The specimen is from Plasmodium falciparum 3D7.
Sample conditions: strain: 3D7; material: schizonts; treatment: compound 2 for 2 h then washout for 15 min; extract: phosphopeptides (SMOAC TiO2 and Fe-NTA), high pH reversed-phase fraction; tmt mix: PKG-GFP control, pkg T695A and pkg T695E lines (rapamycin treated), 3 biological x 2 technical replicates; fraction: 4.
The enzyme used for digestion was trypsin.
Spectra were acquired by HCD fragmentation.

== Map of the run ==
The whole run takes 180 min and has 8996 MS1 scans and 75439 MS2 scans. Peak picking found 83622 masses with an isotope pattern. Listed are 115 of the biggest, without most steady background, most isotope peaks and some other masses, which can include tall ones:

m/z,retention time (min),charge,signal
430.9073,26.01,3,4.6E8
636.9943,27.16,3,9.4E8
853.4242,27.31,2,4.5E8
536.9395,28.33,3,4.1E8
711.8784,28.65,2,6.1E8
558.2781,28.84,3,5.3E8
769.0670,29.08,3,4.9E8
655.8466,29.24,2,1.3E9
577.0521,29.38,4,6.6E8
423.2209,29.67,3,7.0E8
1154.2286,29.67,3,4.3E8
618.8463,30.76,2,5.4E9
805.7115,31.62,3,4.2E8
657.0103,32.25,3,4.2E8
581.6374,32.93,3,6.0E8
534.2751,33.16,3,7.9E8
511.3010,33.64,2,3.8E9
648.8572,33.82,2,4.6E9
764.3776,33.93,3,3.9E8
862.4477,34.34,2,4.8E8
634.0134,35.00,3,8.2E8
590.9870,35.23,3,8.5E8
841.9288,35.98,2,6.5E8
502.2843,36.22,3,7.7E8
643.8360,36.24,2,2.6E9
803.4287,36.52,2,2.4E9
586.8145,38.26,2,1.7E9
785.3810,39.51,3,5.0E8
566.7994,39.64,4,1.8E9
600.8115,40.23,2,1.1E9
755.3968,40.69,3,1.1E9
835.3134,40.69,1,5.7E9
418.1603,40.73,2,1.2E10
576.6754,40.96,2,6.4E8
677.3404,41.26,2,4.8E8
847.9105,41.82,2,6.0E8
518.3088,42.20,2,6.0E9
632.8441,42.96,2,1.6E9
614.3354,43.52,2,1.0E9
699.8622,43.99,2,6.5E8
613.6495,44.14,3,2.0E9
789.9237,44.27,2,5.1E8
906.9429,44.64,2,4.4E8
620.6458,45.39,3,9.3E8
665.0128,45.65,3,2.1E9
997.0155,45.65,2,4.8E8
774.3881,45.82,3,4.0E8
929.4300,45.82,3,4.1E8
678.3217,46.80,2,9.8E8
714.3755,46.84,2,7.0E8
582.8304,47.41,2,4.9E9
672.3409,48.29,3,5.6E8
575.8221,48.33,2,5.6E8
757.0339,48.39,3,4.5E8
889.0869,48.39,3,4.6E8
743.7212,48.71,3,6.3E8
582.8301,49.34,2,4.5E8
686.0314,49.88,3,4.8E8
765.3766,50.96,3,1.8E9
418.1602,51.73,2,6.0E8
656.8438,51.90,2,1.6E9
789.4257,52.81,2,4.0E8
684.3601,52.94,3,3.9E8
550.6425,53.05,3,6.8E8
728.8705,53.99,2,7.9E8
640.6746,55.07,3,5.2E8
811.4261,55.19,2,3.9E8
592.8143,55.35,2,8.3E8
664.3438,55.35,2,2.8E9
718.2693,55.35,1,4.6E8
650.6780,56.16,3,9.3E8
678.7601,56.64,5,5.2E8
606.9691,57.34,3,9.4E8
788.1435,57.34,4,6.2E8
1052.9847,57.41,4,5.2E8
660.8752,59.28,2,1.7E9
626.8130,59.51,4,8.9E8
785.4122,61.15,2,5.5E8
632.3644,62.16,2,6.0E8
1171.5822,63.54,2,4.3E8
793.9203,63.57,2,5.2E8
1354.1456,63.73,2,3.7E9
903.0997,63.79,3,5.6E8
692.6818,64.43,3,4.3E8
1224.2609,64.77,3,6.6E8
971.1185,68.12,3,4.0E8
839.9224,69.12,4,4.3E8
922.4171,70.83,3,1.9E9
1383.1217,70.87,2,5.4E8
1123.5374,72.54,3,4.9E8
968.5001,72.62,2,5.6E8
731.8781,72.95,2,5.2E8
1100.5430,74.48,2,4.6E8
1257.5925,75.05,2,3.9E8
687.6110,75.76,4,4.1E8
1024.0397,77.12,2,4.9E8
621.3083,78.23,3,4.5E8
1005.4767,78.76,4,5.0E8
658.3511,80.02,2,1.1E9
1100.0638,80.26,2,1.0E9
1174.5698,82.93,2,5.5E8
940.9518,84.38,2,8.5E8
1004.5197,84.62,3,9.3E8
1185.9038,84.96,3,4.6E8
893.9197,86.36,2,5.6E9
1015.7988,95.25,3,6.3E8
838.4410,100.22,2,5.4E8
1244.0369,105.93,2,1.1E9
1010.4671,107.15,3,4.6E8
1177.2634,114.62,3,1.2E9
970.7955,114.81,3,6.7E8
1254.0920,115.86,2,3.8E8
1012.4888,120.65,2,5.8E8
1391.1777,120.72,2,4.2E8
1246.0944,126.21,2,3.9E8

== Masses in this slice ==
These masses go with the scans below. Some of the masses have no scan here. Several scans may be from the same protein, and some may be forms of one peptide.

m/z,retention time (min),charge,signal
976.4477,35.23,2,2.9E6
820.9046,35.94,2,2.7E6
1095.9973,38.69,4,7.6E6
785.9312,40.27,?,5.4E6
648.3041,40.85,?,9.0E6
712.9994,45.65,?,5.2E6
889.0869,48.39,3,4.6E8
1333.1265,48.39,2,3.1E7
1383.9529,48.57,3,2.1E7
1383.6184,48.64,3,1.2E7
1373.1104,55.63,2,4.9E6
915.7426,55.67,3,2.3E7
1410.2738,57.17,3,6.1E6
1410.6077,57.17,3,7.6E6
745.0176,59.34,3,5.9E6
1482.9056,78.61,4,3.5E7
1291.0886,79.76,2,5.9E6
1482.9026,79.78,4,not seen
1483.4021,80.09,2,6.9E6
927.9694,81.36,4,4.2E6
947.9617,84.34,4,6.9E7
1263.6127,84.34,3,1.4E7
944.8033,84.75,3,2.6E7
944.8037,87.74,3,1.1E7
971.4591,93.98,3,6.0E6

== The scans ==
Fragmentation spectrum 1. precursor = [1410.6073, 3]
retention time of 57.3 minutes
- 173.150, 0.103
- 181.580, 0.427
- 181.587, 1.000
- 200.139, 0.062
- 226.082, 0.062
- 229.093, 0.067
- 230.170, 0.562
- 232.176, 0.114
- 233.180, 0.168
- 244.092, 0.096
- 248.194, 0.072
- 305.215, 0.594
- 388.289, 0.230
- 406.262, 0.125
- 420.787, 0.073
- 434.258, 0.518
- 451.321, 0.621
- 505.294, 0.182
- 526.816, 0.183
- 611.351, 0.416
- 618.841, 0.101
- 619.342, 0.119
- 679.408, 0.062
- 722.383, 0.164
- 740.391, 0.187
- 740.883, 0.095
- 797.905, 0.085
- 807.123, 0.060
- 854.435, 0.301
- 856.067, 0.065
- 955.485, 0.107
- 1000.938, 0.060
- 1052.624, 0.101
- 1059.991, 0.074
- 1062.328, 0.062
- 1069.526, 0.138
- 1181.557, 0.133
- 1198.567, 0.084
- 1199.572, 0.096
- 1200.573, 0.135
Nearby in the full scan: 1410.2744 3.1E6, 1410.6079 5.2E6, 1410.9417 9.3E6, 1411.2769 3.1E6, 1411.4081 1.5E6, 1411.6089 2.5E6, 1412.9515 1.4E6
Fragment ions: 451.321: y1, 611.351: y2, 740.391: y3, 854.435: y4, 955.485: y5, 1069.526: y6, 1198.567: y7, 434.258: b1, 505.294: b2, 1052.624: b4, 526.816: b4 2+, 722.383: y3-H2O, 618.841: b6-H3PO4 2+, 406.262: a1, 226.082: EN-H2O internal, 229.093: NN internal, 244.092: EN internal, 305.215: whole tag, 619.342: b6-H3PO4 2+ isotope, 1199.572: y7 isotope, 1200.573: y7 2nd isotope
Assignment: [+304.2071]-EAK[+304.2071]DS[+79.9663]DENNNS[+79.9663]SSNNNGEENIENTNEC[+57.0215]K[+304.2071] as its M+1 isotope
Reliability: unlikely, 20%
Other candidates: [+304.2071]-EAK[+304.2071]DS[+79.9663]DENNNSS[+79.9663]SNNNGEENIENTNEC[+57.0215]K[+304.2071] as its M+1 isotope - unlikely, 20%; [+304.2071]-EAK[+304.2071]DS[+79.9663]DENNNSSS[+79.9663]NNNGEENIENTNEC[+57.0215]K[+304.2071] as its M+1 isotope - unlikely, 20%; [+304.2071]-EAK[+304.2071]DS[+79.9663]DENNNS[+79.9663]SSNNN[+0.9840]GEENIENTNEC[+57.0215]K[+304.2071] - unlikely, 5%

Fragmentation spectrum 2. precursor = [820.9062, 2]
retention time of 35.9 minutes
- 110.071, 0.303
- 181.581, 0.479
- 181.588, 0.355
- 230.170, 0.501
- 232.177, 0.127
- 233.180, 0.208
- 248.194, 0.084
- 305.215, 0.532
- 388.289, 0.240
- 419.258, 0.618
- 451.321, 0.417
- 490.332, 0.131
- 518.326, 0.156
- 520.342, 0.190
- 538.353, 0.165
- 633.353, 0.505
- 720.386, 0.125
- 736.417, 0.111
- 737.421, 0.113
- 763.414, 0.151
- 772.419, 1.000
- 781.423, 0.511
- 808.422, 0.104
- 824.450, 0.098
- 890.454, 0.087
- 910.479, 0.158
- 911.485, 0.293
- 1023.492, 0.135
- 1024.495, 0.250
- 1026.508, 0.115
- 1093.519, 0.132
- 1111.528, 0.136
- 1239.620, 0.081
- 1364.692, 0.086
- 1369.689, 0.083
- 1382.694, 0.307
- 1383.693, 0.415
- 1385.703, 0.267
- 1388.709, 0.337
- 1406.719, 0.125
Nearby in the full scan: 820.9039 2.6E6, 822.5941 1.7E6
Fragment ions: 451.321: y1, 419.258: b1, 518.326: b2, 633.353: b3, 720.386: b4, 1023.492: b7, 520.342: y2-H3PO4, 736.417: y4-H3PO4, 910.479: y6-H3PO4, 890.454: b6-H2O, 490.332: a2, 305.215: whole tag
Assignment: [+304.2071]-NVDSSTDS[+79.9663]K[+304.2071]
Reliability: likely, 70%
Other candidates: [+304.2071]-NVDSST[+79.9663]DSK[+304.2071] - unlikely, 20%; [+304.2071]-NVDSS[+79.9663]TDSK[+304.2071] - unlikely, 5%

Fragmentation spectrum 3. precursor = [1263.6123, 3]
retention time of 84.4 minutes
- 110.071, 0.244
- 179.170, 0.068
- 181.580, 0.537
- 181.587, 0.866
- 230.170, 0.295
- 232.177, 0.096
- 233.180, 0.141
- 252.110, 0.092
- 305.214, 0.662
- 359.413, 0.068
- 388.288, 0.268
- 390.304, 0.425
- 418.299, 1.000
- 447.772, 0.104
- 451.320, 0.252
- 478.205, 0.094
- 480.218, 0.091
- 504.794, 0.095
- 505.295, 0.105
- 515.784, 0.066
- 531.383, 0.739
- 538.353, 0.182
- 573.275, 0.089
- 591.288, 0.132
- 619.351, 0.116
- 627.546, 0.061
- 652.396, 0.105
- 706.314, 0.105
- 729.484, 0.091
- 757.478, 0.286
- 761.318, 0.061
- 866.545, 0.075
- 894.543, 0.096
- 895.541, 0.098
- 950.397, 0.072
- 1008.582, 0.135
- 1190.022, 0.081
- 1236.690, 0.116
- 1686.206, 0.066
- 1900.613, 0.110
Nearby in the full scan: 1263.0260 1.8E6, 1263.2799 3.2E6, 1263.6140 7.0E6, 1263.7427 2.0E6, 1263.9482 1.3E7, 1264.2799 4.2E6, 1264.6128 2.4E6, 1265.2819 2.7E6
Fragment ions: 451.320: y1, 538.353: y2, 652.396: y3, 418.299: b1, 531.383: b2, 757.478: b4, 894.543: b5, 447.772: b5 2+, 1008.582: b6, 504.794: b6 2+, 1236.690: b8, 390.304: a1, 729.484: a4, 866.545: a5, 252.110: HN internal, 478.205: PEHN internal, 480.218: HNID internal, 591.288: PEHNI internal, 706.314: PEHNID internal, 110.071: immonium H, 305.214: whole tag, 505.295: b6 2+ isotope, 895.541: b5 isotope
Assignment: [+304.2071]-ILPEHNIDQDT[+79.9663]NYEES[+79.9663]VK[+304.2071]NENSK[+304.2071]
Reliability: possible, 50%
Other candidates: [+304.2071]-ILPEHNIDQDTNY[+79.9663]EES[+79.9663]VK[+304.2071]NENSK[+304.2071] - unlikely, 25%; [+304.2071]-ILPEHNIDQDT[+79.9663]NY[+79.9663]EESVK[+304.2071]NENSK[+304.2071] - unlikely, 15%

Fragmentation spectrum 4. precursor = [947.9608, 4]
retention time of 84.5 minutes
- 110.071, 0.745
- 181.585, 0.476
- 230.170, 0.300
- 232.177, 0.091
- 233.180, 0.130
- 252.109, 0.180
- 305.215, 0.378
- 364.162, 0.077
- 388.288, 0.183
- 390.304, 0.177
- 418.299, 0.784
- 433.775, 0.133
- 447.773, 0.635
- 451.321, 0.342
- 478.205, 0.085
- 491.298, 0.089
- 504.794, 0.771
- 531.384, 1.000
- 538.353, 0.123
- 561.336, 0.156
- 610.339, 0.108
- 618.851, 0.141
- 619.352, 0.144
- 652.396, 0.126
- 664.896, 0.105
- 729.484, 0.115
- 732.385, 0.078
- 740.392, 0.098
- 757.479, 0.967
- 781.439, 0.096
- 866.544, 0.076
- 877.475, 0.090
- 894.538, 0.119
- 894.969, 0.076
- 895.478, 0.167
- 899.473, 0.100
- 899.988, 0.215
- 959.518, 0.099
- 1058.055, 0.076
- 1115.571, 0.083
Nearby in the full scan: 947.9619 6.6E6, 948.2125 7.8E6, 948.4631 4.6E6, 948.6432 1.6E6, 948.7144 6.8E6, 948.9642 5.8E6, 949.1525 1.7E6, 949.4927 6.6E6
Fragment ions: 451.321: y1, 538.353: y2, 652.396: y3, 781.439: y4, 895.478: y5, 418.299: b1, 531.384: b2, 757.479: b4, 894.538: b5, 447.773: b5 2+, 504.794: b6 2+, 561.336: b7 2+, 618.851: b8 2+, 740.392: b10 2+, 877.475: y5-H2O, 610.339: b8-NH3 2+, 390.304: a1, 729.484: a4, 866.544: a5, 252.109: HN internal, 364.162: PEH internal, 478.205: PEHN internal, 110.071: immonium H, 305.215: whole tag, 619.352: b8 2+ isotope
Assignment: [+304.2071]-ILPEHNIDQDT[+79.9663]NYEES[+79.9663]VK[+304.2071]NENSK[+304.2071]
Reliability: possible, 55%
Other candidates: [+304.2071]-ILPEHNIDQDTNY[+79.9663]EES[+79.9663]VK[+304.2071]NENSK[+304.2071] - unlikely, 30%; [+304.2071]-ILPEHNIDQDT[+79.9663]NY[+79.9663]EESVK[+304.2071]NENSK[+304.2071] - unlikely, 15%

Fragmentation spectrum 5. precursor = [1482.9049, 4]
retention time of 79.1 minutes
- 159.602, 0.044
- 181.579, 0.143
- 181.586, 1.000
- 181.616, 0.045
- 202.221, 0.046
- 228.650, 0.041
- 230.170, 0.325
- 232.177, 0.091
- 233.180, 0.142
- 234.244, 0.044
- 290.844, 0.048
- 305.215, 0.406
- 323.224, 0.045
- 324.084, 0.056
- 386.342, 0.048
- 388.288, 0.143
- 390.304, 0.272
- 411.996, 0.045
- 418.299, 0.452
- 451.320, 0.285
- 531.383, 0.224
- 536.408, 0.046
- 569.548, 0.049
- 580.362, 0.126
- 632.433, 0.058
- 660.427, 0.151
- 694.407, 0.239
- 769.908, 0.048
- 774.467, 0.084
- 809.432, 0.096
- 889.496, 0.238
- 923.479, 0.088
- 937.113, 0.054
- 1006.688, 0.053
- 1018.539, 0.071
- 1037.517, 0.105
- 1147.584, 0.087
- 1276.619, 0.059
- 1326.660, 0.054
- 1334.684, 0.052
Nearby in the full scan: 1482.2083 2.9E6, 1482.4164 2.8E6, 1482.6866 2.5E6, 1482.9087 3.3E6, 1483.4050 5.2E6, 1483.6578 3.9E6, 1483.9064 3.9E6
Fragment ions: 451.320: y1, 580.362: y2, 694.407: y3, 809.432: y4, 923.479: y5, 1037.517: y6, 418.299: b1, 531.383: b2, 660.427: b3, 774.467: b4, 889.496: b5, 1018.539: b6, 1147.584: b7, 1276.619: b8, 390.304: a1, 632.433: a3, 305.215: whole tag
Assignment: [+304.2071]-ILENDEEEAT[+79.9663]DDNEEK[+304.2071]NEEEK[+304.2071]NDDNEEEEEYENNDNEK[+304.2071]
Reliability: likely, 70%
Other candidates: [+304.2071]-ILENDEEEATDDNEEK[+304.2071]NEEEK[+304.2071]NDDNEEEEEY[+79.9663]ENNDNEK[+304.2071] - unlikely, 20%

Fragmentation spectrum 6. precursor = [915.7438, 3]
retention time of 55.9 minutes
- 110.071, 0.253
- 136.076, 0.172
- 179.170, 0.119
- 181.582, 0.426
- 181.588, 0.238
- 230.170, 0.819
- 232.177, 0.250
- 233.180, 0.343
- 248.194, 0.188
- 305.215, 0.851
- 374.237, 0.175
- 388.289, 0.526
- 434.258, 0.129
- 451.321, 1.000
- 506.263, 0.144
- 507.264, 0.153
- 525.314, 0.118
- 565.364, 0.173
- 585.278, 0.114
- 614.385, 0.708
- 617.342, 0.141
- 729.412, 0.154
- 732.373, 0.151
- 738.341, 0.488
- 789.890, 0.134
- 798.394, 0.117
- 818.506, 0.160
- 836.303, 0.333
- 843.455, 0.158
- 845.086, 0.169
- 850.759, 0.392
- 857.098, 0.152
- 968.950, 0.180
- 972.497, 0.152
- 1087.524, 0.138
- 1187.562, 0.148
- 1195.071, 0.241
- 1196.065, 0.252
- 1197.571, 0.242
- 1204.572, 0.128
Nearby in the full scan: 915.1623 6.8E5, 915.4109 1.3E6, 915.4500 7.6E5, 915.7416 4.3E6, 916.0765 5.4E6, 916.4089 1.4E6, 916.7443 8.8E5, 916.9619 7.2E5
Fragment ions: 451.321: y1, 614.385: y2, 729.412: y3, 843.455: y4, 972.497: y5, 1087.524: y6, 525.314: b4-H3PO4 2+, 136.076: immonium Y, 305.215: whole tag
Assignment: [+304.2071]-S[+79.9663]K[+304.2071]NES[+79.9663]DNDDENDYK[+304.2071]
Reliability: confident, 99%
Other candidates: none found

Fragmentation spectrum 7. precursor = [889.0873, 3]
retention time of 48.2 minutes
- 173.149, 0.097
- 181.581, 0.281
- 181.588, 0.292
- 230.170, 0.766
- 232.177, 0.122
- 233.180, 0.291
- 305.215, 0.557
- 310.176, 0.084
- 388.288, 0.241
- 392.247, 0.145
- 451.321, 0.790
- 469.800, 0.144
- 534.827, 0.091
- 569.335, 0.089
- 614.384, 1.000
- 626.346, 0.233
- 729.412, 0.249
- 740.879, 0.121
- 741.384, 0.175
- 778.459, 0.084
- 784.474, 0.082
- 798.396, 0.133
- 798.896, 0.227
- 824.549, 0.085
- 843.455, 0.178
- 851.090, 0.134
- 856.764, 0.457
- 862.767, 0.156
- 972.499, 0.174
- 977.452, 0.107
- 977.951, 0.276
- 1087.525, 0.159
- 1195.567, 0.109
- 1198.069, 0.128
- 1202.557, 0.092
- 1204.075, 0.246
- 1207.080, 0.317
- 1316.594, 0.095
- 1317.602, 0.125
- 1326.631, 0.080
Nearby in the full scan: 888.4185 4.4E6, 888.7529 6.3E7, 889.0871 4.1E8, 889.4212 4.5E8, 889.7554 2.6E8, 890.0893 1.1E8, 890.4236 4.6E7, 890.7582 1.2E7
Compared with scan 6, this peptide measures about 79.97 Da lighter. The peaks in common include scan 6's y1, y2, y3, y4, y5 and y6.
Fragment ions: 451.321: y1, 614.384: y2, 729.412: y3, 843.455: y4, 972.499: y5, 1087.525: y6, 1202.557: y7, 1316.594: y8, 392.247: b1, 824.549: b2, 469.800: b3 2+, 626.346: b6-H3PO4 2+, 740.879: b8-H3PO4 2+, 798.396: b9-H3PO4 2+, 977.452: b12-H3PO4 2+, 305.215: whole tag, 741.384: b8-H3PO4 2+ isotope, 798.896: b9-H3PO4 2+ isotope, 1317.602: y8 isotope
Assignment: [+304.2071]-SK[+304.2071]NES[+79.9663]DNDDENDYK[+304.2071]
Reliability: confident, 99%
Other candidates: none found

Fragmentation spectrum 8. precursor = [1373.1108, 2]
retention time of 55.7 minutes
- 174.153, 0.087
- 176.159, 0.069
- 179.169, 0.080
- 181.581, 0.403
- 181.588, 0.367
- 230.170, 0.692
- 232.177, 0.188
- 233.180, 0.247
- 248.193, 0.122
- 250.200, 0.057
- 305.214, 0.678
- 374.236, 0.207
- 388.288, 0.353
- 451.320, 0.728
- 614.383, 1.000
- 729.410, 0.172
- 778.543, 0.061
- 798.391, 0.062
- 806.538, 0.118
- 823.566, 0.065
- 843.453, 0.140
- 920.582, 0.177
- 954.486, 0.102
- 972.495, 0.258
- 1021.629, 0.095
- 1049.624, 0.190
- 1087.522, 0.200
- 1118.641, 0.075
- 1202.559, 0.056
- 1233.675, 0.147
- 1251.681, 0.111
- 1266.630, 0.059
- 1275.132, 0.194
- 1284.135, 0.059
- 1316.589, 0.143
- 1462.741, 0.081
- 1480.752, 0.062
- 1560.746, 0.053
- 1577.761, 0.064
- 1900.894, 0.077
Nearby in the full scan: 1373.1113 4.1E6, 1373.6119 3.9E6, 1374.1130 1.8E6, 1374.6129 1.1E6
Same neutral mass as scan 6, at another charge and at about the same time. The peaks in common include that scan's y1, y2, y3, y4, y5 and y6.
Fragment ions: 451.320: y1, 614.383: y2, 729.410: y3, 843.453: y4, 972.495: y5, 1087.522: y6, 1202.559: y7, 1316.589: y8, 954.486: y5-H2O, 806.538: b2-H3PO4, 920.582: b3-H3PO4, 1049.624: b4-H3PO4, 305.214: whole tag
Assignment: [+304.2071]-S[+79.9663]K[+304.2071]NES[+79.9663]DNDDENDYK[+304.2071]
Reliability: confident, 99%
Other candidates: none found

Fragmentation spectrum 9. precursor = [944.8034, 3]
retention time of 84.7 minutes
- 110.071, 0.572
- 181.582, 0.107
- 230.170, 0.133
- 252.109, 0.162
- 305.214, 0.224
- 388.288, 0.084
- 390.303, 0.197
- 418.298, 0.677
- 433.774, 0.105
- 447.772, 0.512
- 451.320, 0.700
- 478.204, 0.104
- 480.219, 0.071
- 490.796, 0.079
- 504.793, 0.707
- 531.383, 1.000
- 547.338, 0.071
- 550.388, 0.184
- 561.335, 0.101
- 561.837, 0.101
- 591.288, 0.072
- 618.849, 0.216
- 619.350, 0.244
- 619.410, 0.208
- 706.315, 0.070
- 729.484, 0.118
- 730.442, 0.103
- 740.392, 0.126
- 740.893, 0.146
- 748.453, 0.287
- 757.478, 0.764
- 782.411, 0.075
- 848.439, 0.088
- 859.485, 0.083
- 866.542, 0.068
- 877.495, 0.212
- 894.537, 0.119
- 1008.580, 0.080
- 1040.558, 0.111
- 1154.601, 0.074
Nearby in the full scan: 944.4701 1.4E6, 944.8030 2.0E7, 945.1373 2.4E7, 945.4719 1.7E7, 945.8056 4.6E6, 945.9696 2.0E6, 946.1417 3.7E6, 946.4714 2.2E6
Fragment ions: 451.320: y1, 550.388: y2, 418.298: b1, 531.383: b2, 757.478: b4, 894.537: b5, 447.772: b5 2+, 1008.580: b6, 504.793: b6 2+, 561.335: b7 2+, 618.849: b8 2+, 740.392: b10 2+, 619.410: y3-H3PO4, 748.453: y4-H3PO4, 877.495: y5-H3PO4, 1040.558: y6-H3PO4, 1154.601: y7-H3PO4, 390.303: a1, 729.484: a4, 866.542: a5, 252.109: HN internal, 478.204: PEHN internal, 480.219: HNID internal, 591.288: PEHNI internal, 706.315: PEHNID internal, 110.071: immonium H, 305.214: whole tag, 561.837: b7 2+ isotope, 619.350: b8 2+ isotope, 740.893: b10 2+ isotope
Assignment: [+304.2071]-ILPEHNIDQDTNYEES[+79.9663]VK[+304.2071]
Reliability: confident, 99%
Other candidates: none found

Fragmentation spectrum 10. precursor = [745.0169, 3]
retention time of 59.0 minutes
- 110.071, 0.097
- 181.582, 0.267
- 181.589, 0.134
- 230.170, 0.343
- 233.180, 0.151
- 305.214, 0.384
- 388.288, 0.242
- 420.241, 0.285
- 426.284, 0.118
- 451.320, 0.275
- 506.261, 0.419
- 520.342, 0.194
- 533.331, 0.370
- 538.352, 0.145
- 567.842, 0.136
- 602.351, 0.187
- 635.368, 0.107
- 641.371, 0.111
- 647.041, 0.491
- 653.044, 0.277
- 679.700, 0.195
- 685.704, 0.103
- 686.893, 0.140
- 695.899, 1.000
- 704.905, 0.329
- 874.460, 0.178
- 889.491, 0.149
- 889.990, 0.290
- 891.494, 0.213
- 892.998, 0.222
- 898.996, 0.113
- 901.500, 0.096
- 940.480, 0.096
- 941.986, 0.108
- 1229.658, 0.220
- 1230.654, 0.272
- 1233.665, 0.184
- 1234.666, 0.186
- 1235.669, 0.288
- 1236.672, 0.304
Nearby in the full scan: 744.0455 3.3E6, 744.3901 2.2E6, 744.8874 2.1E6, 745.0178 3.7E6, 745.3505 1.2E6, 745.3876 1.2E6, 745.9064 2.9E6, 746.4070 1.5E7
Fragment ions: 451.320: y1, 426.284: b2 2+, 533.331: b4 2+, 520.342: y2-H3PO4, 635.368: y3-H3PO4, 567.842: b5-H3PO4 2+, 305.214: whole tag
Assignment: [+304.2071]-K[+304.2071]NVDS[+79.9663]S[+79.9663]TDS[+79.9663]K[+304.2071]
Reliability: possible, 40%
Other candidates: [+304.2071]-K[+304.2071]NVDS[+79.9663]S[+79.9663]T[+79.9663]DSK[+304.2071] - unlikely, 25%; [+304.2071]-K[+304.2071]NVDS[+79.9663]ST[+79.9663]DS[+79.9663]K[+304.2071] - unlikely, 25%

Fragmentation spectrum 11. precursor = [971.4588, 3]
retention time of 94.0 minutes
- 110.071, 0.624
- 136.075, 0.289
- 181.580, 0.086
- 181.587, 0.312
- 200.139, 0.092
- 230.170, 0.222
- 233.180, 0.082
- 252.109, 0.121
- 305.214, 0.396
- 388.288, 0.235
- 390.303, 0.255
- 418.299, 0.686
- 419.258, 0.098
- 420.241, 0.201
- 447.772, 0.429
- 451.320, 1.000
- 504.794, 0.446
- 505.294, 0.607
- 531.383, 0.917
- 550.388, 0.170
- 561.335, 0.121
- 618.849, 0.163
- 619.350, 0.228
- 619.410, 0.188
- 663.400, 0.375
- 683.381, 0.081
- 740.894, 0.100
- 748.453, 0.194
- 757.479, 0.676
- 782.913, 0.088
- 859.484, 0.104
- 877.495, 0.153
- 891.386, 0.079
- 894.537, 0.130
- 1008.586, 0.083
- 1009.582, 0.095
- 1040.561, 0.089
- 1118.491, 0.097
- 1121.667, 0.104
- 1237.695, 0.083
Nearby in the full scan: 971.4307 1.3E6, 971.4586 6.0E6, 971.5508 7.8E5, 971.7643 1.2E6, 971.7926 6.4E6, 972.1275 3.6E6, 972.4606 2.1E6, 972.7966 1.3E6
Compared with scan 9, this peptide measures about 79.97 Da heavier. Shared peaks include that scan's b5, b5 2+, b6, b6 2+, b7 2+, b8 2+, y1 and y2.
Fragment ions: 451.320: y1, 550.388: y2, 418.299: b1, 531.383: b2, 757.479: b4, 894.537: b5, 447.772: b5 2+, 1008.586: b6, 504.794: b6 2+, 1121.667: b7, 561.335: b7 2+, 618.849: b8 2+, 619.410: y3-H3PO4, 748.453: y4-H3PO4, 877.495: y5-H3PO4, 1040.561: y6-H3PO4, 390.303: a1, 252.109: HN internal, 110.071: immonium H, 136.075: immonium Y, 305.214: whole tag, 619.350: b8 2+ isotope, 1009.582: b6 isotope
Assignment: [+304.2071]-ILPEHNIDQDT[+79.9663]NYEES[+79.9663]VK[+304.2071]
Reliability: confident, 98%
Other candidates: none found

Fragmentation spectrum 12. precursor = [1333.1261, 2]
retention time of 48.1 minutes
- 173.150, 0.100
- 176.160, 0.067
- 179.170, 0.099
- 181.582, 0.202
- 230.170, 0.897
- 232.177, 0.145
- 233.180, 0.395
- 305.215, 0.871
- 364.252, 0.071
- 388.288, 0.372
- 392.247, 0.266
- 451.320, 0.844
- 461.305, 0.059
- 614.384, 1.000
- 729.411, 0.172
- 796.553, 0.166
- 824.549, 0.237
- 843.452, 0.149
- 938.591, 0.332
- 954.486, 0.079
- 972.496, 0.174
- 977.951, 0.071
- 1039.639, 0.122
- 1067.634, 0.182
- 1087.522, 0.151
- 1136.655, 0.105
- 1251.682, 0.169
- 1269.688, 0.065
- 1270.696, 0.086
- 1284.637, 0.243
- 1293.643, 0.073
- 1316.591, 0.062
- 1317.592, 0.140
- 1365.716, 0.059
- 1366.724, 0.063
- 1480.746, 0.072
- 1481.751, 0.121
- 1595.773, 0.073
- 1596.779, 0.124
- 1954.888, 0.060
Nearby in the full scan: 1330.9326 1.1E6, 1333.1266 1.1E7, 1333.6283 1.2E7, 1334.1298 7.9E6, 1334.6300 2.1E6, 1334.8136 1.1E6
The same neutral mass as scan 7, in a different charge state and at about the same time. Shared peaks include scan 7's b2, y1, y2, y3, y4, y5, y6 and y8.
Fragment ions: 451.320: y1, 614.384: y2, 729.411: y3, 843.452: y4, 972.496: y5, 1087.522: y6, 1316.591: y8, 392.247: b1, 824.549: b2, 938.591: b3, 1067.634: b4, 954.486: y5-H2O, 1136.655: b5-H3PO4, 1251.682: b6-H3PO4, 1365.716: b7-H3PO4, 1480.746: b8-H3PO4, 1595.773: b9-H3PO4, 364.252: a1, 796.553: a2, 1039.639: a4, 305.215: whole tag, 1366.724: b7-H3PO4 isotope, 1481.751: b8-H3PO4 isotope, 1596.779: b9-H3PO4 isotope
Assignment: [+304.2071]-SK[+304.2071]NES[+79.9663]DNDDENDYK[+304.2071]
Reliability: confident, 99%
Other candidates: none found

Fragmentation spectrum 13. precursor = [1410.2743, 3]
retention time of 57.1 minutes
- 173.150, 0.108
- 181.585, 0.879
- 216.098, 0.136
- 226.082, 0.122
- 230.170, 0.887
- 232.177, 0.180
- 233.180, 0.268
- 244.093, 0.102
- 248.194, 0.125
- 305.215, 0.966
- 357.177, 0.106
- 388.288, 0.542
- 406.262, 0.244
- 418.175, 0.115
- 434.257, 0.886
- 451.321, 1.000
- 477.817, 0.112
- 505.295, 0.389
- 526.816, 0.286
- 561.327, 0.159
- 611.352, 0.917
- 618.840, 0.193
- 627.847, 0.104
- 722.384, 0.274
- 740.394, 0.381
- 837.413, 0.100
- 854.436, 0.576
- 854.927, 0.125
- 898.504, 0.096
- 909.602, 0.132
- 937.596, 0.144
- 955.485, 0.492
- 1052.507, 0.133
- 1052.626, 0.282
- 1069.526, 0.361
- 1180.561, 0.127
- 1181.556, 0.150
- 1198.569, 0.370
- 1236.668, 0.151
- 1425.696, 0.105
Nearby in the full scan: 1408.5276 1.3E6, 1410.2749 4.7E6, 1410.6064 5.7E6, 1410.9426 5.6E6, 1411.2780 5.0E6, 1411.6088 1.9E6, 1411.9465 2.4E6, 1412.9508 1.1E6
Fragment ions: 451.321: y1, 611.352: y2, 740.394: y3, 854.436: y4, 955.485: y5, 1069.526: y6, 1198.569: y7, 1425.696: y9, 434.257: b1, 505.295: b2, 937.596: b3, 1052.626: b4, 526.816: b4 2+, 722.384: y3-H2O, 837.413: y4-NH3, 1052.507: y6-NH3, 1180.561: y7-H2O, 561.327: b5-H3PO4 2+, 1236.668: b6-H3PO4, 618.840: b6-H3PO4 2+, 406.262: a1, 909.602: a3, 216.098: NT internal, 226.082: EN-H2O internal, 244.093: EN internal, 357.177: ENI internal, 305.215: whole tag, 1181.556: y7-H2O isotope
Assignment: [+304.2071]-EAK[+304.2071]DS[+79.9663]DENNNS[+79.9663]SSNNNGEENIENTNEC[+57.0215]K[+304.2071]
Reliability: unlikely, 35%
Other candidates: [+304.2071]-EAK[+304.2071]DS[+79.9663]DENNNSS[+79.9663]SNNNGEENIENTNEC[+57.0215]K[+304.2071] - unlikely, 30%; [+304.2071]-EAK[+304.2071]DS[+79.9663]DENNNSSS[+79.9663]NNNGEENIENTNEC[+57.0215]K[+304.2071] - unlikely, 25%

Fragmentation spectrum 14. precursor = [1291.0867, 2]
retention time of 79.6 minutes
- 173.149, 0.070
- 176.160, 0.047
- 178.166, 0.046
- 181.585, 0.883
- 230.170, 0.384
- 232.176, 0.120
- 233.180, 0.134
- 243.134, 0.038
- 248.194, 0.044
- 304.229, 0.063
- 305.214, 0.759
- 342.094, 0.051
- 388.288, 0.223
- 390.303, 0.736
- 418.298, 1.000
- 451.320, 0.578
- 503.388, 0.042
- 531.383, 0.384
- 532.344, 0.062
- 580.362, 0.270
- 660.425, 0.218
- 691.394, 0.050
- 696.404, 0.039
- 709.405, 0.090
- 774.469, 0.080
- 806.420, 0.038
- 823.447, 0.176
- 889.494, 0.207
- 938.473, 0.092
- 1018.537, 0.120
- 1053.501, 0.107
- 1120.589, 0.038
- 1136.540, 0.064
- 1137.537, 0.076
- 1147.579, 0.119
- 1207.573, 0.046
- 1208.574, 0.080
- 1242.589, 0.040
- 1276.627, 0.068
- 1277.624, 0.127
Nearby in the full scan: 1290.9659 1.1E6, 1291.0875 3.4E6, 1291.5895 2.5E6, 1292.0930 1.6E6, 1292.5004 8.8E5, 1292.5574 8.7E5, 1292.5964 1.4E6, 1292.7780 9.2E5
Fragment ions: 451.320: y1, 580.362: y2, 709.405: y3, 823.447: y4, 938.473: y5, 1053.501: y6, 418.298: b1, 531.383: b2, 660.425: b3, 774.469: b4, 889.494: b5, 1018.537: b6, 1147.579: b7, 1276.627: b8, 691.394: y3-H2O, 806.420: y4-NH3, 1136.540: y7-H3PO4, 1207.573: y8-H3PO4, 390.303: a1, 503.388: a2, 243.134: LE internal, 305.214: whole tag, 1137.537: y7-H3PO4 isotope
Assignment: [+304.2071]-ILENDEEEAT[+79.9663]DDNEEK[+304.2071]
Reliability: confident, 99%
Other candidates: none found

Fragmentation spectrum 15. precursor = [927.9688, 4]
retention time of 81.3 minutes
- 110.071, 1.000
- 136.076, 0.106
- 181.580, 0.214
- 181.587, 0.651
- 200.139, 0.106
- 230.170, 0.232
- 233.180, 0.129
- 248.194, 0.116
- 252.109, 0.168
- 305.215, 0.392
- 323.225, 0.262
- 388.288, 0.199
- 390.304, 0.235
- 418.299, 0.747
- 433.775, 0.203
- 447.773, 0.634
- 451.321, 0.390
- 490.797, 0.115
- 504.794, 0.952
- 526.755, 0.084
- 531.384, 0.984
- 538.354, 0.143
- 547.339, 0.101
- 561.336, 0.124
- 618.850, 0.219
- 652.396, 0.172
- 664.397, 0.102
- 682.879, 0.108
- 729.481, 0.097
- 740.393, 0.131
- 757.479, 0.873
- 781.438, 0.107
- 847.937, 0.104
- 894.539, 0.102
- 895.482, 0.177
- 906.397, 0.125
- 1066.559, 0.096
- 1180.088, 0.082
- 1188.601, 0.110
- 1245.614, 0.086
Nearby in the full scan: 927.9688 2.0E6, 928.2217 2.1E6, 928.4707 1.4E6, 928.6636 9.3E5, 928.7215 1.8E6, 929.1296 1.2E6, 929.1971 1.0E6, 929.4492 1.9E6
Against scan 11, the neutral mass is about 796.49 Da heavier. Recurring here: scan 11's b2, b4, b5, b5 2+, b6 2+, b7 2+, b8 2+ and y1.
Fragment ions: 451.321: y1, 538.354: y2, 652.396: y3, 781.438: y4, 895.482: y5, 664.397: y6 2+, 418.299: b1, 531.384: b2, 757.479: b4, 894.539: b5, 447.773: b5 2+, 504.794: b6 2+, 561.336: b7 2+, 618.850: b8 2+, 682.879: b9 2+, 740.393: b10 2+, 847.937: b12 2+, 1066.559: y13-H3PO4 2+, 1245.614: y16-H3PO4 2+, 390.304: a1, 729.481: a4, 252.109: HN internal, 110.071: immonium H, 136.076: immonium Y, 305.215: whole tag
Assignment: [+304.2071]-ILPEHNIDQDTNYEES[+79.9663]VK[+304.2071]NENSK[+304.2071]
Reliability: likely, 75%
Other candidates: [+304.2071]-ILPEHNIDQDTNY[+79.9663]EESVK[+304.2071]NENSK[+304.2071] - unlikely, 10%; [+304.2071]-ILPEHNIDQDT[+79.9663]NYEESVK[+304.2071]NENSK[+304.2071] - unlikely, 10%

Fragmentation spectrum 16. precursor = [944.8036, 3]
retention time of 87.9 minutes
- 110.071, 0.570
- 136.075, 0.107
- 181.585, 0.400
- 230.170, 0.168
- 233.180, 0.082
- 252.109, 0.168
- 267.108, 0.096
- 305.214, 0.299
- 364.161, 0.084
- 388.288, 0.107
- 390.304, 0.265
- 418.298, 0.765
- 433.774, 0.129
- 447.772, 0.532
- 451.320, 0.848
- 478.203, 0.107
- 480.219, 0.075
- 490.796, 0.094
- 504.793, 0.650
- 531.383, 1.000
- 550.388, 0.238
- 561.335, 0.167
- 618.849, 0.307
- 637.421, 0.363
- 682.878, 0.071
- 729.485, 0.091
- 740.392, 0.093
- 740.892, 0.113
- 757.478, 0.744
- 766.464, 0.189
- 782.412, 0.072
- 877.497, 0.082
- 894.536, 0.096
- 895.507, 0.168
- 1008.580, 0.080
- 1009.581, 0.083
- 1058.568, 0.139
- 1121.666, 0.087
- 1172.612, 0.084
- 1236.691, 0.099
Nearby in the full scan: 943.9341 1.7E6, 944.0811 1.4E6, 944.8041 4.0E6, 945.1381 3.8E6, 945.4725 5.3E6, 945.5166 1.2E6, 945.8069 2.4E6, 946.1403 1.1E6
Same precursor as scan 9, but 3 min later. A modification may sit on another residue here, which would move the fragments between the two sites. The peaks in common include that scan's b5 2+, b6, b6 2+, b7 2+, b8 2+, b10 2+, y1 and y2.
Fragment ions: 451.320: y1, 550.388: y2, 637.421: y3, 766.464: y4, 895.507: y5, 1058.568: y6, 1172.612: y7, 418.298: b1, 531.383: b2, 757.478: b4, 894.536: b5, 447.772: b5 2+, 1008.580: b6, 504.793: b6 2+, 1121.666: b7, 561.335: b7 2+, 1236.691: b8, 618.849: b8 2+, 682.878: b9 2+, 740.392: b10 2+, 877.497: y5-H2O, 390.304: a1, 729.485: a4, 252.109: HN internal, 267.108: EH internal, 364.161: PEH internal, 478.203: PEHN internal, 480.219: HNID internal, 110.071: immonium H, 136.075: immonium Y, 305.214: whole tag, 740.892: b10 2+ isotope, 1009.581: b6 isotope
Assignment: [+304.2071]-ILPEHNIDQDT[+79.9663]NYEESVK[+304.2071]
Reliability: confident, 99%
Other candidates: none found

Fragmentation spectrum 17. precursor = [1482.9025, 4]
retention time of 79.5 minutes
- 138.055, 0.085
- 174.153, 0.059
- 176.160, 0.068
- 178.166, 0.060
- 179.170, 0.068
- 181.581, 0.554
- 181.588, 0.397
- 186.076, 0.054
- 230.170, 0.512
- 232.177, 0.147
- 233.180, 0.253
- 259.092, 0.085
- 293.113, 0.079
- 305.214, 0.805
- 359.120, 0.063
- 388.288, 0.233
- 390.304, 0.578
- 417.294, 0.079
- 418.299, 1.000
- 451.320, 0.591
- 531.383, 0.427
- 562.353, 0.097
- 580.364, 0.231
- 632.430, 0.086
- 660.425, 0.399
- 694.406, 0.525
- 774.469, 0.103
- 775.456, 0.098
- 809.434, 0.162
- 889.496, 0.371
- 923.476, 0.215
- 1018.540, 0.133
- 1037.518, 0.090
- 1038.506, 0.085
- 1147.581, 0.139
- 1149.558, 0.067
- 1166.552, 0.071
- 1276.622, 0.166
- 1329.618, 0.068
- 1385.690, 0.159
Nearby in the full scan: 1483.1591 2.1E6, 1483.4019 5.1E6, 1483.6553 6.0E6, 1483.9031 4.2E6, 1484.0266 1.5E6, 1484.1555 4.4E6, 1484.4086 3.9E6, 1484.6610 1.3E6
Compared with scan 14, the neutral mass is about 3347.42 Da heavier. Shared peaks include scan 14's b3, b4, b5, b6, b7, b8, y1 and y2.
Fragment ions: 451.320: y1, 580.364: y2, 694.406: y3, 809.434: y4, 923.476: y5, 1037.518: y6, 1166.552: y7, 1329.618: y8, 418.299: b1, 531.383: b2, 660.425: b3, 774.469: b4, 889.496: b5, 1018.540: b6, 1147.581: b7, 1276.622: b8, 562.353: y2-H2O, 390.304: a1, 632.430: a3, 259.092: EE internal, 293.113: EY internal, 359.120: END internal, 305.214: whole tag
Assignment: [+304.2071]-ILENDEEEAT[+79.9663]DDNEEK[+304.2071]NEEEK[+304.2071]NDDNEEEEEYENNDNEK[+304.2071]
Reliability: probable, 90%
Other candidates: none found

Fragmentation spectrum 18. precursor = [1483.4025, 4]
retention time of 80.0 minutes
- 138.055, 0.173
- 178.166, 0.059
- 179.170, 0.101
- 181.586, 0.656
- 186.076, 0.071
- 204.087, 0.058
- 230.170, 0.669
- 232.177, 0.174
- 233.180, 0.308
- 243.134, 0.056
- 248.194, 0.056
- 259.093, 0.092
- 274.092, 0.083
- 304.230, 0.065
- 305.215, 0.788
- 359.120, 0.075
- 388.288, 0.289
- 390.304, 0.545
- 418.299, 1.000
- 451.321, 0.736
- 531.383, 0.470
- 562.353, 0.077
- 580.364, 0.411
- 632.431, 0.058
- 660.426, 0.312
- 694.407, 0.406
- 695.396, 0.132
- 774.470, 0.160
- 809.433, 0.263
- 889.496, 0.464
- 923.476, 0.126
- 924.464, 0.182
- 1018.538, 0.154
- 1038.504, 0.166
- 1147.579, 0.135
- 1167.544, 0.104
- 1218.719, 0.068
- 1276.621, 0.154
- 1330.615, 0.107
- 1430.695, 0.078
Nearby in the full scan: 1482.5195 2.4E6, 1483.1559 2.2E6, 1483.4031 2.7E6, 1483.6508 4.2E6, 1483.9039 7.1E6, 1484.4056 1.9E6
Fragment ions: 451.321: y1, 580.364: y2, 694.407: y3, 809.433: y4, 923.476: y5, 1038.504: y6, 1167.544: y7, 418.299: b1, 531.383: b2, 660.426: b3, 774.470: b4, 889.496: b5, 1018.538: b6, 1147.579: b7, 1276.621: b8, 562.353: y2-H2O, 1430.695: b10-H2O, 390.304: a1, 632.431: a3, 243.134: LE internal, 259.093: EE internal, 359.120: END internal, 305.215: whole tag
Assignment: [+304.2071]-ILENDEEEATDDNEEK[+304.2071]NEEEK[+304.2071]NDDNEEEEEY[+79.9663]EN[+0.9840]NDNEK[+304.2071] as its M+1 isotope
Reliability: possible, 55%
Other candidates: [+304.2071]-ILENDEEEATDDNEEK[+304.2071]NEEEK[+304.2071]NDDNEEEEEY[+79.9663]ENN[+0.9840]DNEK[+304.2071] as its M+1 isotope - unlikely, 25%; [+304.2071]-ILENDEEEATDDNEEK[+304.2071]NEEEK[+304.2071]NDDNEEEEEY[+79.9663]ENNDN[+0.9840]EK[+304.2071] as its M+1 isotope - unlikely, 5%

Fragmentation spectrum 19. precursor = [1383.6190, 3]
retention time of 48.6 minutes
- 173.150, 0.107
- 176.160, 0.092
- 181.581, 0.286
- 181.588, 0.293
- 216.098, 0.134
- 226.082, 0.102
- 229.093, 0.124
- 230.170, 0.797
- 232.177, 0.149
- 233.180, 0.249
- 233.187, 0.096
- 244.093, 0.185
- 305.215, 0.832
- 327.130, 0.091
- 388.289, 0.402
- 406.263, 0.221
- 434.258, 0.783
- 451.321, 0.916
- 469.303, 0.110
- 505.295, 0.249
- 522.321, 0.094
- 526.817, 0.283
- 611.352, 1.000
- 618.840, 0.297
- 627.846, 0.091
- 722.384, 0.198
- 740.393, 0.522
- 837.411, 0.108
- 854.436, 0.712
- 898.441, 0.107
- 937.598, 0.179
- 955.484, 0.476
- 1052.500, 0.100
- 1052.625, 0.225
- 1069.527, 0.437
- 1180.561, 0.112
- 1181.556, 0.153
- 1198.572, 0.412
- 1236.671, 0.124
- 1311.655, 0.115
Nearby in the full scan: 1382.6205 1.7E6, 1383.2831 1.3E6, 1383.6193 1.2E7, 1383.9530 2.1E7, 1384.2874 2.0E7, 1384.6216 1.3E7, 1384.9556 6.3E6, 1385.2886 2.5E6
Fragment ions: 451.321: y1, 611.352: y2, 740.393: y3, 854.436: y4, 955.484: y5, 1069.527: y6, 1198.572: y7, 1311.655: y8, 434.258: b1, 505.295: b2, 937.598: b3, 469.303: b3 2+, 1052.625: b4, 526.817: b4 2+, 722.384: y3-H2O, 837.411: y4-NH3, 1052.500: y6-NH3, 1180.561: y7-H2O, 1236.671: b6-H3PO4, 618.840: b6-H3PO4 2+, 406.263: a1, 216.098: NT internal, 226.082: EN-H2O internal, 229.093: NN internal, 244.093: EN internal, 305.215: whole tag, 1181.556: y7-H2O isotope
Assignment: [+304.2071]-EAK[+304.2071]DS[+79.9663]DENNNSSSNNNGEENIENTNEC[+57.0215]K[+304.2071]
Reliability: possible, 45%
Other candidates: [+304.2071]-EAK[+304.2071]DSDENNNS[+79.9663]SSNNNGEENIENTNEC[+57.0215]K[+304.2071] - unlikely, 15%; [+304.2071]-EAK[+304.2071]DSDENNNSS[+79.9663]SNNNGEENIENTNEC[+57.0215]K[+304.2071] - unlikely, 15%; [+304.2071]-EAK[+304.2071]DSDENNNSSS[+79.9663]NNNGEENIENTNEC[+57.0215]K[+304.2071] - unlikely, 15%

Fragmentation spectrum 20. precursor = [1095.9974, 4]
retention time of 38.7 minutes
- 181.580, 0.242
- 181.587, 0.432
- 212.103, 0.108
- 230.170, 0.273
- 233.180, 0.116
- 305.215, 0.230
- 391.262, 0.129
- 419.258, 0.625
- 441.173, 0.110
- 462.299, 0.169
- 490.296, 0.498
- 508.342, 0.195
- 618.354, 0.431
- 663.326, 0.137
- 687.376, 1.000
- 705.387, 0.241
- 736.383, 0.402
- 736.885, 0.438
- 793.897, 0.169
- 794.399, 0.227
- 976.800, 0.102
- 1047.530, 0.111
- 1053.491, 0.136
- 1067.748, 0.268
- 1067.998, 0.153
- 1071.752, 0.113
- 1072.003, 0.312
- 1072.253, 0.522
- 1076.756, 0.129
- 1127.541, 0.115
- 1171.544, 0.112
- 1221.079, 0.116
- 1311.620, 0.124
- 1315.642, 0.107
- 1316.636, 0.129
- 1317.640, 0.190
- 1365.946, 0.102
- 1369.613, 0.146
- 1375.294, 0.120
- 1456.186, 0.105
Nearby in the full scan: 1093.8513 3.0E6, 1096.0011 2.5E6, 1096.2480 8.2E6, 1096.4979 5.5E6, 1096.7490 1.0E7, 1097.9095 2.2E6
Fragment ions: 508.342: y2, 736.383: y10 2+, 793.897: y11 2+, 419.258: b1, 490.296: b2, 618.354: b3, 687.376: b4-H3PO4, 1127.541: b8-H3PO4, 391.262: a1, 462.299: a2, 441.173: PNND internal, 305.215: whole tag, 736.885: y10 2+ isotope, 794.399: y11 2+ isotope
Assignment: [+304.2071]-NAQS[+79.9663]PNNDNDQNEVVGANEREDDSTNRNYNNGK[+304.2071]
Reliability: probable, 90%
Other candidates: none found

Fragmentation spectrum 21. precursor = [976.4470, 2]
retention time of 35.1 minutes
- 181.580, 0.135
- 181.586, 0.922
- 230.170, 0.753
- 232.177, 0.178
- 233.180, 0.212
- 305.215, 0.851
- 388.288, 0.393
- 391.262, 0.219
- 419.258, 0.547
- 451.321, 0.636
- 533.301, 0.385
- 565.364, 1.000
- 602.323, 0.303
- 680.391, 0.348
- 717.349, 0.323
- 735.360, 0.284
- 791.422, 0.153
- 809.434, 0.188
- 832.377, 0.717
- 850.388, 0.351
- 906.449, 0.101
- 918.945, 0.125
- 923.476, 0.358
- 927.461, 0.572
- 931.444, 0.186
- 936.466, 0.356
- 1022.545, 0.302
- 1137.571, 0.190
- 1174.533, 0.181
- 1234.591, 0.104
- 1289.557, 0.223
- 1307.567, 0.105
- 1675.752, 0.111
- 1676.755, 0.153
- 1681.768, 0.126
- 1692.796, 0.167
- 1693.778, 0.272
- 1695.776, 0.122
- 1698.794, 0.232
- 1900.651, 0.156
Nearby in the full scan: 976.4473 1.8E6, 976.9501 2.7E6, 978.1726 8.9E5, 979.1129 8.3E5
Fragment ions: 451.321: y1, 565.364: y2, 680.391: y3, 809.434: y4, 923.476: y5, 1022.545: y6, 1137.571: y7, 419.258: b1, 533.301: b2, 791.422: y4-H2O, 906.449: y5-NH3, 1234.591: y8-H2O, 602.323: b3-H3PO4, 717.349: b4-H3PO4, 832.377: b5-H3PO4, 931.444: b6-H3PO4, 1174.533: b8-H3PO4, 1289.557: b9-H3PO4, 391.262: a1, 927.461: p-H3PO4 2+, 305.215: whole tag
Assignment: [+304.2071]-NNS[+79.9663]DDVNEDNK[+304.2071]
Reliability: confident, 99%
Other candidates: none found

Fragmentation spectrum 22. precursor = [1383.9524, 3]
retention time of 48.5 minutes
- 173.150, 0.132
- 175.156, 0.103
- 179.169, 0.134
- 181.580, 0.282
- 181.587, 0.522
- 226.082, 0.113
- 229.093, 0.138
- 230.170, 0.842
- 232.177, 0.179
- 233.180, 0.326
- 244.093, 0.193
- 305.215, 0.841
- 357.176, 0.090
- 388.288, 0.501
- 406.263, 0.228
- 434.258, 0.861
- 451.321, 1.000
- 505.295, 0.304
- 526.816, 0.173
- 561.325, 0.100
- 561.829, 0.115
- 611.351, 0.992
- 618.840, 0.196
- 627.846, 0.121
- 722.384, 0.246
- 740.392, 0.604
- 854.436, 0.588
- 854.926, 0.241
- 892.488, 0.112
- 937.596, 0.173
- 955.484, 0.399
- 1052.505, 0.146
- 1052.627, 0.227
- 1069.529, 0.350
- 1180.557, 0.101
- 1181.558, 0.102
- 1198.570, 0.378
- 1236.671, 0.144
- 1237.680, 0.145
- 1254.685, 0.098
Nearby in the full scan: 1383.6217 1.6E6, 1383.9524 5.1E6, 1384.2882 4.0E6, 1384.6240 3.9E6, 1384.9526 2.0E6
Fragment ions: 451.321: y1, 611.351: y2, 740.392: y3, 854.436: y4, 955.484: y5, 1069.529: y6, 1198.570: y7, 434.258: b1, 505.295: b2, 937.596: b3, 1052.627: b4, 526.816: b4 2+, 1254.685: b6, 627.846: b6 2+, 722.384: y3-H2O, 1052.505: y6-NH3, 1180.557: y7-H2O, 561.325: b5-H2O 2+, 1236.671: b6-H2O, 618.840: b6-H2O 2+, 854.926: b10-NH3 2+, 406.263: a1, 226.082: EN-H2O internal, 229.093: NN internal, 244.093: EN internal, 357.176: ENI internal, 305.215: whole tag, 561.829: b5-H2O 2+ isotope, 1181.558: y7-H2O isotope, 1237.680: b6-H2O isotope
Assignment: [+304.2071]-EAK[+304.2071]DSDENNNS[+79.9663]SSNNNGEENIENTNEC[+57.0215]K[+304.2071] as its M+1 isotope
Reliability: unlikely, 25%
Other candidates: [+304.2071]-EAK[+304.2071]DSDENNNSS[+79.9663]SNNNGEENIENTNEC[+57.0215]K[+304.2071] as its M+1 isotope - unlikely, 20%; [+304.2071]-EAK[+304.2071]DSDENNNSSS[+79.9663]NNNGEENIENTNEC[+57.0215]K[+304.2071] as its M+1 isotope - unlikely, 20%; [+304.2071]-EAK[+304.2071]DS[+79.9663]DENNNSSSNNNGEENIENTNEC[+57.0215]K[+304.2071] as its M+1 isotope - unlikely, 10%

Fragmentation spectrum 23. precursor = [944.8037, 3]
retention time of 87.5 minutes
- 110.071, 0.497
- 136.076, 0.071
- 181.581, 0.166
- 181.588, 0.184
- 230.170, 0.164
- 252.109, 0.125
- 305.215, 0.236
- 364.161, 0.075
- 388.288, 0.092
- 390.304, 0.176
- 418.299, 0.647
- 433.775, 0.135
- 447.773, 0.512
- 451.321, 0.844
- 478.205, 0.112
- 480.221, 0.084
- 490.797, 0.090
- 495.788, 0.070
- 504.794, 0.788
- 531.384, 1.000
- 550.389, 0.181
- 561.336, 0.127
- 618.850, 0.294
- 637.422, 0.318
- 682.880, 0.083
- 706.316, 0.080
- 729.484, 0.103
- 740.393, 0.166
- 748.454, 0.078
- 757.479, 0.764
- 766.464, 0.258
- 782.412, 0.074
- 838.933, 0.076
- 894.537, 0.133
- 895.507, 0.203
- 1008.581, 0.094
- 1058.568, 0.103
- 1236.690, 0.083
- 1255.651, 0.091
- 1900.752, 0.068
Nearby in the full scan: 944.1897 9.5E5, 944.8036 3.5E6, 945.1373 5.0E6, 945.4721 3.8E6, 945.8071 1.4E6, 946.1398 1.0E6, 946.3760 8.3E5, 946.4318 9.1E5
Same precursor as scan 16 and at about the same time. The peaks in common include that scan's b9 2+, b10 2+, y1, y2, y3, y4, y5 and y6.
Fragment ions: 451.321: y1, 550.389: y2, 637.422: y3, 766.464: y4, 895.507: y5, 1058.568: y6, 418.299: b1, 531.384: b2, 757.479: b4, 894.537: b5, 447.773: b5 2+, 1008.581: b6, 504.794: b6 2+, 561.336: b7 2+, 1236.690: b8, 618.850: b8 2+, 682.880: b9 2+, 740.393: b10 2+, 748.454: y4-H2O, 1255.651: y8-H3PO4, 495.788: b6-H2O 2+, 838.933: b12-H3PO4 2+, 390.304: a1, 729.484: a4, 252.109: HN internal, 364.161: PEH internal, 478.205: PEHN internal, 480.221: HNID internal, 706.316: PEHNID internal, 110.071: immonium H, 136.076: immonium Y, 305.215: whole tag
Assignment: [+304.2071]-ILPEHNIDQDT[+79.9663]NYEESVK[+304.2071]
Reliability: confident, 99%
Other candidates: none found

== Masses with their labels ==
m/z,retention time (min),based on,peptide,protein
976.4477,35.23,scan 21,[+304.2071]-NNS[+79.9663]DDVNEDNK[+304.2071],"Kelch domain-containing protein, putative (Q8IKF6)"
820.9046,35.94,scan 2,[+304.2071]-NVDSSTDS[+79.9663]K[+304.2071] (site uncertain),"Kelch domain-containing protein, putative (Q8IKF6)"
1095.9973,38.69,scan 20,[+304.2071]-NAQS[+79.9663]PNNDNDQNEVVGANEREDDSTNRNYNNGK[+304.2071],"Kelch domain-containing protein, putative (Q8IKF6)"
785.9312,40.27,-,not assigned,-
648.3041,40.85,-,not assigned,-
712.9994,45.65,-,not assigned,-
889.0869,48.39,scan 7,[+304.2071]-SK[+304.2071]NES[+79.9663]DNDDENDYK[+304.2071],"Kelch domain-containing protein, putative (Q8IKF6)"
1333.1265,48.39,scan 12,[+304.2071]-SK[+304.2071]NES[+79.9663]DNDDENDYK[+304.2071],"Kelch domain-containing protein, putative (Q8IKF6)"
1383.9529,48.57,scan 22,[+304.2071]-EAK[+304.2071]DSDENNNS[+79.9663]SSNNNGEENIENTNEC[+57.0215]K[+304.2071] as its M+1 isotope (only a guess),"Kelch domain-containing protein, putative (Q8IKF6), if the peptide is right"
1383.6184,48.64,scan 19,[+304.2071]-EAK[+304.2071]DS[+79.9663]DENNNSSSNNNGEENIENTNEC[+57.0215]K[+304.2071] (site uncertain),"Kelch domain-containing protein, putative (Q8IKF6)"
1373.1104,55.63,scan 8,[+304.2071]-S[+79.9663]K[+304.2071]NES[+79.9663]DNDDENDYK[+304.2071],"Kelch domain-containing protein, putative (Q8IKF6)"
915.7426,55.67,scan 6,[+304.2071]-S[+79.9663]K[+304.2071]NES[+79.9663]DNDDENDYK[+304.2071],"Kelch domain-containing protein, putative (Q8IKF6)"
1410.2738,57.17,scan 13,[+304.2071]-EAK[+304.2071]DS[+79.9663]DENNNS[+79.9663]SSNNNGEENIENTNEC[+57.0215]K[+304.2071] (site uncertain),"Kelch domain-containing protein, putative (Q8IKF6)"
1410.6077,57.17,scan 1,[+304.2071]-EAK[+304.2071]DS[+79.9663]DENNNS[+79.9663]SSNNNGEENIENTNEC[+57.0215]K[+304.2071] as its M+1 isotope (only a guess),"Kelch domain-containing protein, putative (Q8IKF6), if the peptide is right"
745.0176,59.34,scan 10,[+304.2071]-K[+304.2071]NVDS[+79.9663]S[+79.9663]TDS[+79.9663]K[+304.2071] (site uncertain),"Kelch domain-containing protein, putative (Q8IKF6)"
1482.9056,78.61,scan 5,[+304.2071]-ILENDEEEAT[+79.9663]DDNEEK[+304.2071]NEEEK[+304.2071]NDDNEEEEEYENNDNEK[+304.2071] (site uncertain),"Kelch domain-containing protein, putative (Q8IKF6)"
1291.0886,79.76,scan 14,[+304.2071]-ILENDEEEAT[+79.9663]DDNEEK[+304.2071],"Kelch domain-containing protein, putative (Q8IKF6)"
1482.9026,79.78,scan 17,[+304.2071]-ILENDEEEAT[+79.9663]DDNEEK[+304.2071]NEEEK[+304.2071]NDDNEEEEEYENNDNEK[+304.2071],"Kelch domain-containing protein, putative (Q8IKF6)"
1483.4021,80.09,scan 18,[+304.2071]-ILENDEEEATDDNEEK[+304.2071]NEEEK[+304.2071]NDDNEEEEEY[+79.9663]EN[+0.9840]NDNEK[+304.2071] as its M+1 isotope (uncertain),"Kelch domain-containing protein, putative (Q8IKF6)"
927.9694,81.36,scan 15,[+304.2071]-ILPEHNIDQDTNYEES[+79.9663]VK[+304.2071]NENSK[+304.2071] (site uncertain),"Triose or hexose phosphate/phosphate translocator, putative (Q8I5M4)"
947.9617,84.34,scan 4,[+304.2071]-ILPEHNIDQDT[+79.9663]NYEES[+79.9663]VK[+304.2071]NENSK[+304.2071] (site uncertain),"Triose or hexose phosphate/phosphate translocator, putative (Q8I5M4)"
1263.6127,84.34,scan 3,[+304.2071]-ILPEHNIDQDT[+79.9663]NYEES[+79.9663]VK[+304.2071]NENSK[+304.2071] (site uncertain),"Triose or hexose phosphate/phosphate translocator, putative (Q8I5M4)"
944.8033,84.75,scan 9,[+304.2071]-ILPEHNIDQDTNYEES[+79.9663]VK[+304.2071],"Triose or hexose phosphate/phosphate translocator, putative (Q8I5M4)"
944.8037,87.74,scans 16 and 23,[+304.2071]-ILPEHNIDQDT[+79.9663]NYEESVK[+304.2071],"Triose or hexose phosphate/phosphate translocator, putative (Q8I5M4)"
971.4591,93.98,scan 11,[+304.2071]-ILPEHNIDQDT[+79.9663]NYEES[+79.9663]VK[+304.2071],"Triose or hexose phosphate/phosphate translocator, putative (Q8I5M4)"

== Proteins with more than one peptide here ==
- Scans 2, 5, 6, 7, 8, 10, 12, 13, 14, 17, 18, 19, 20 and 21: 8 peptides of Kelch domain-containing protein, putative (PF3D7_1468100, Q8IKF6). These scans cover residues 2119-2146, 2180-2189, 2397-2410, 2429-2461, 2496-2533 and 2537-2547 of its 2558 residues. Scans 1 and 22 may belong here too.
- Scans 3, 4, 9, 11, 15, 16 and 23: 2 peptides of Triose or hexose phosphate/phosphate translocator, putative (PF3D7_1218400, Q8I5M4). These scans cover residues 119-141 of its 478 residues.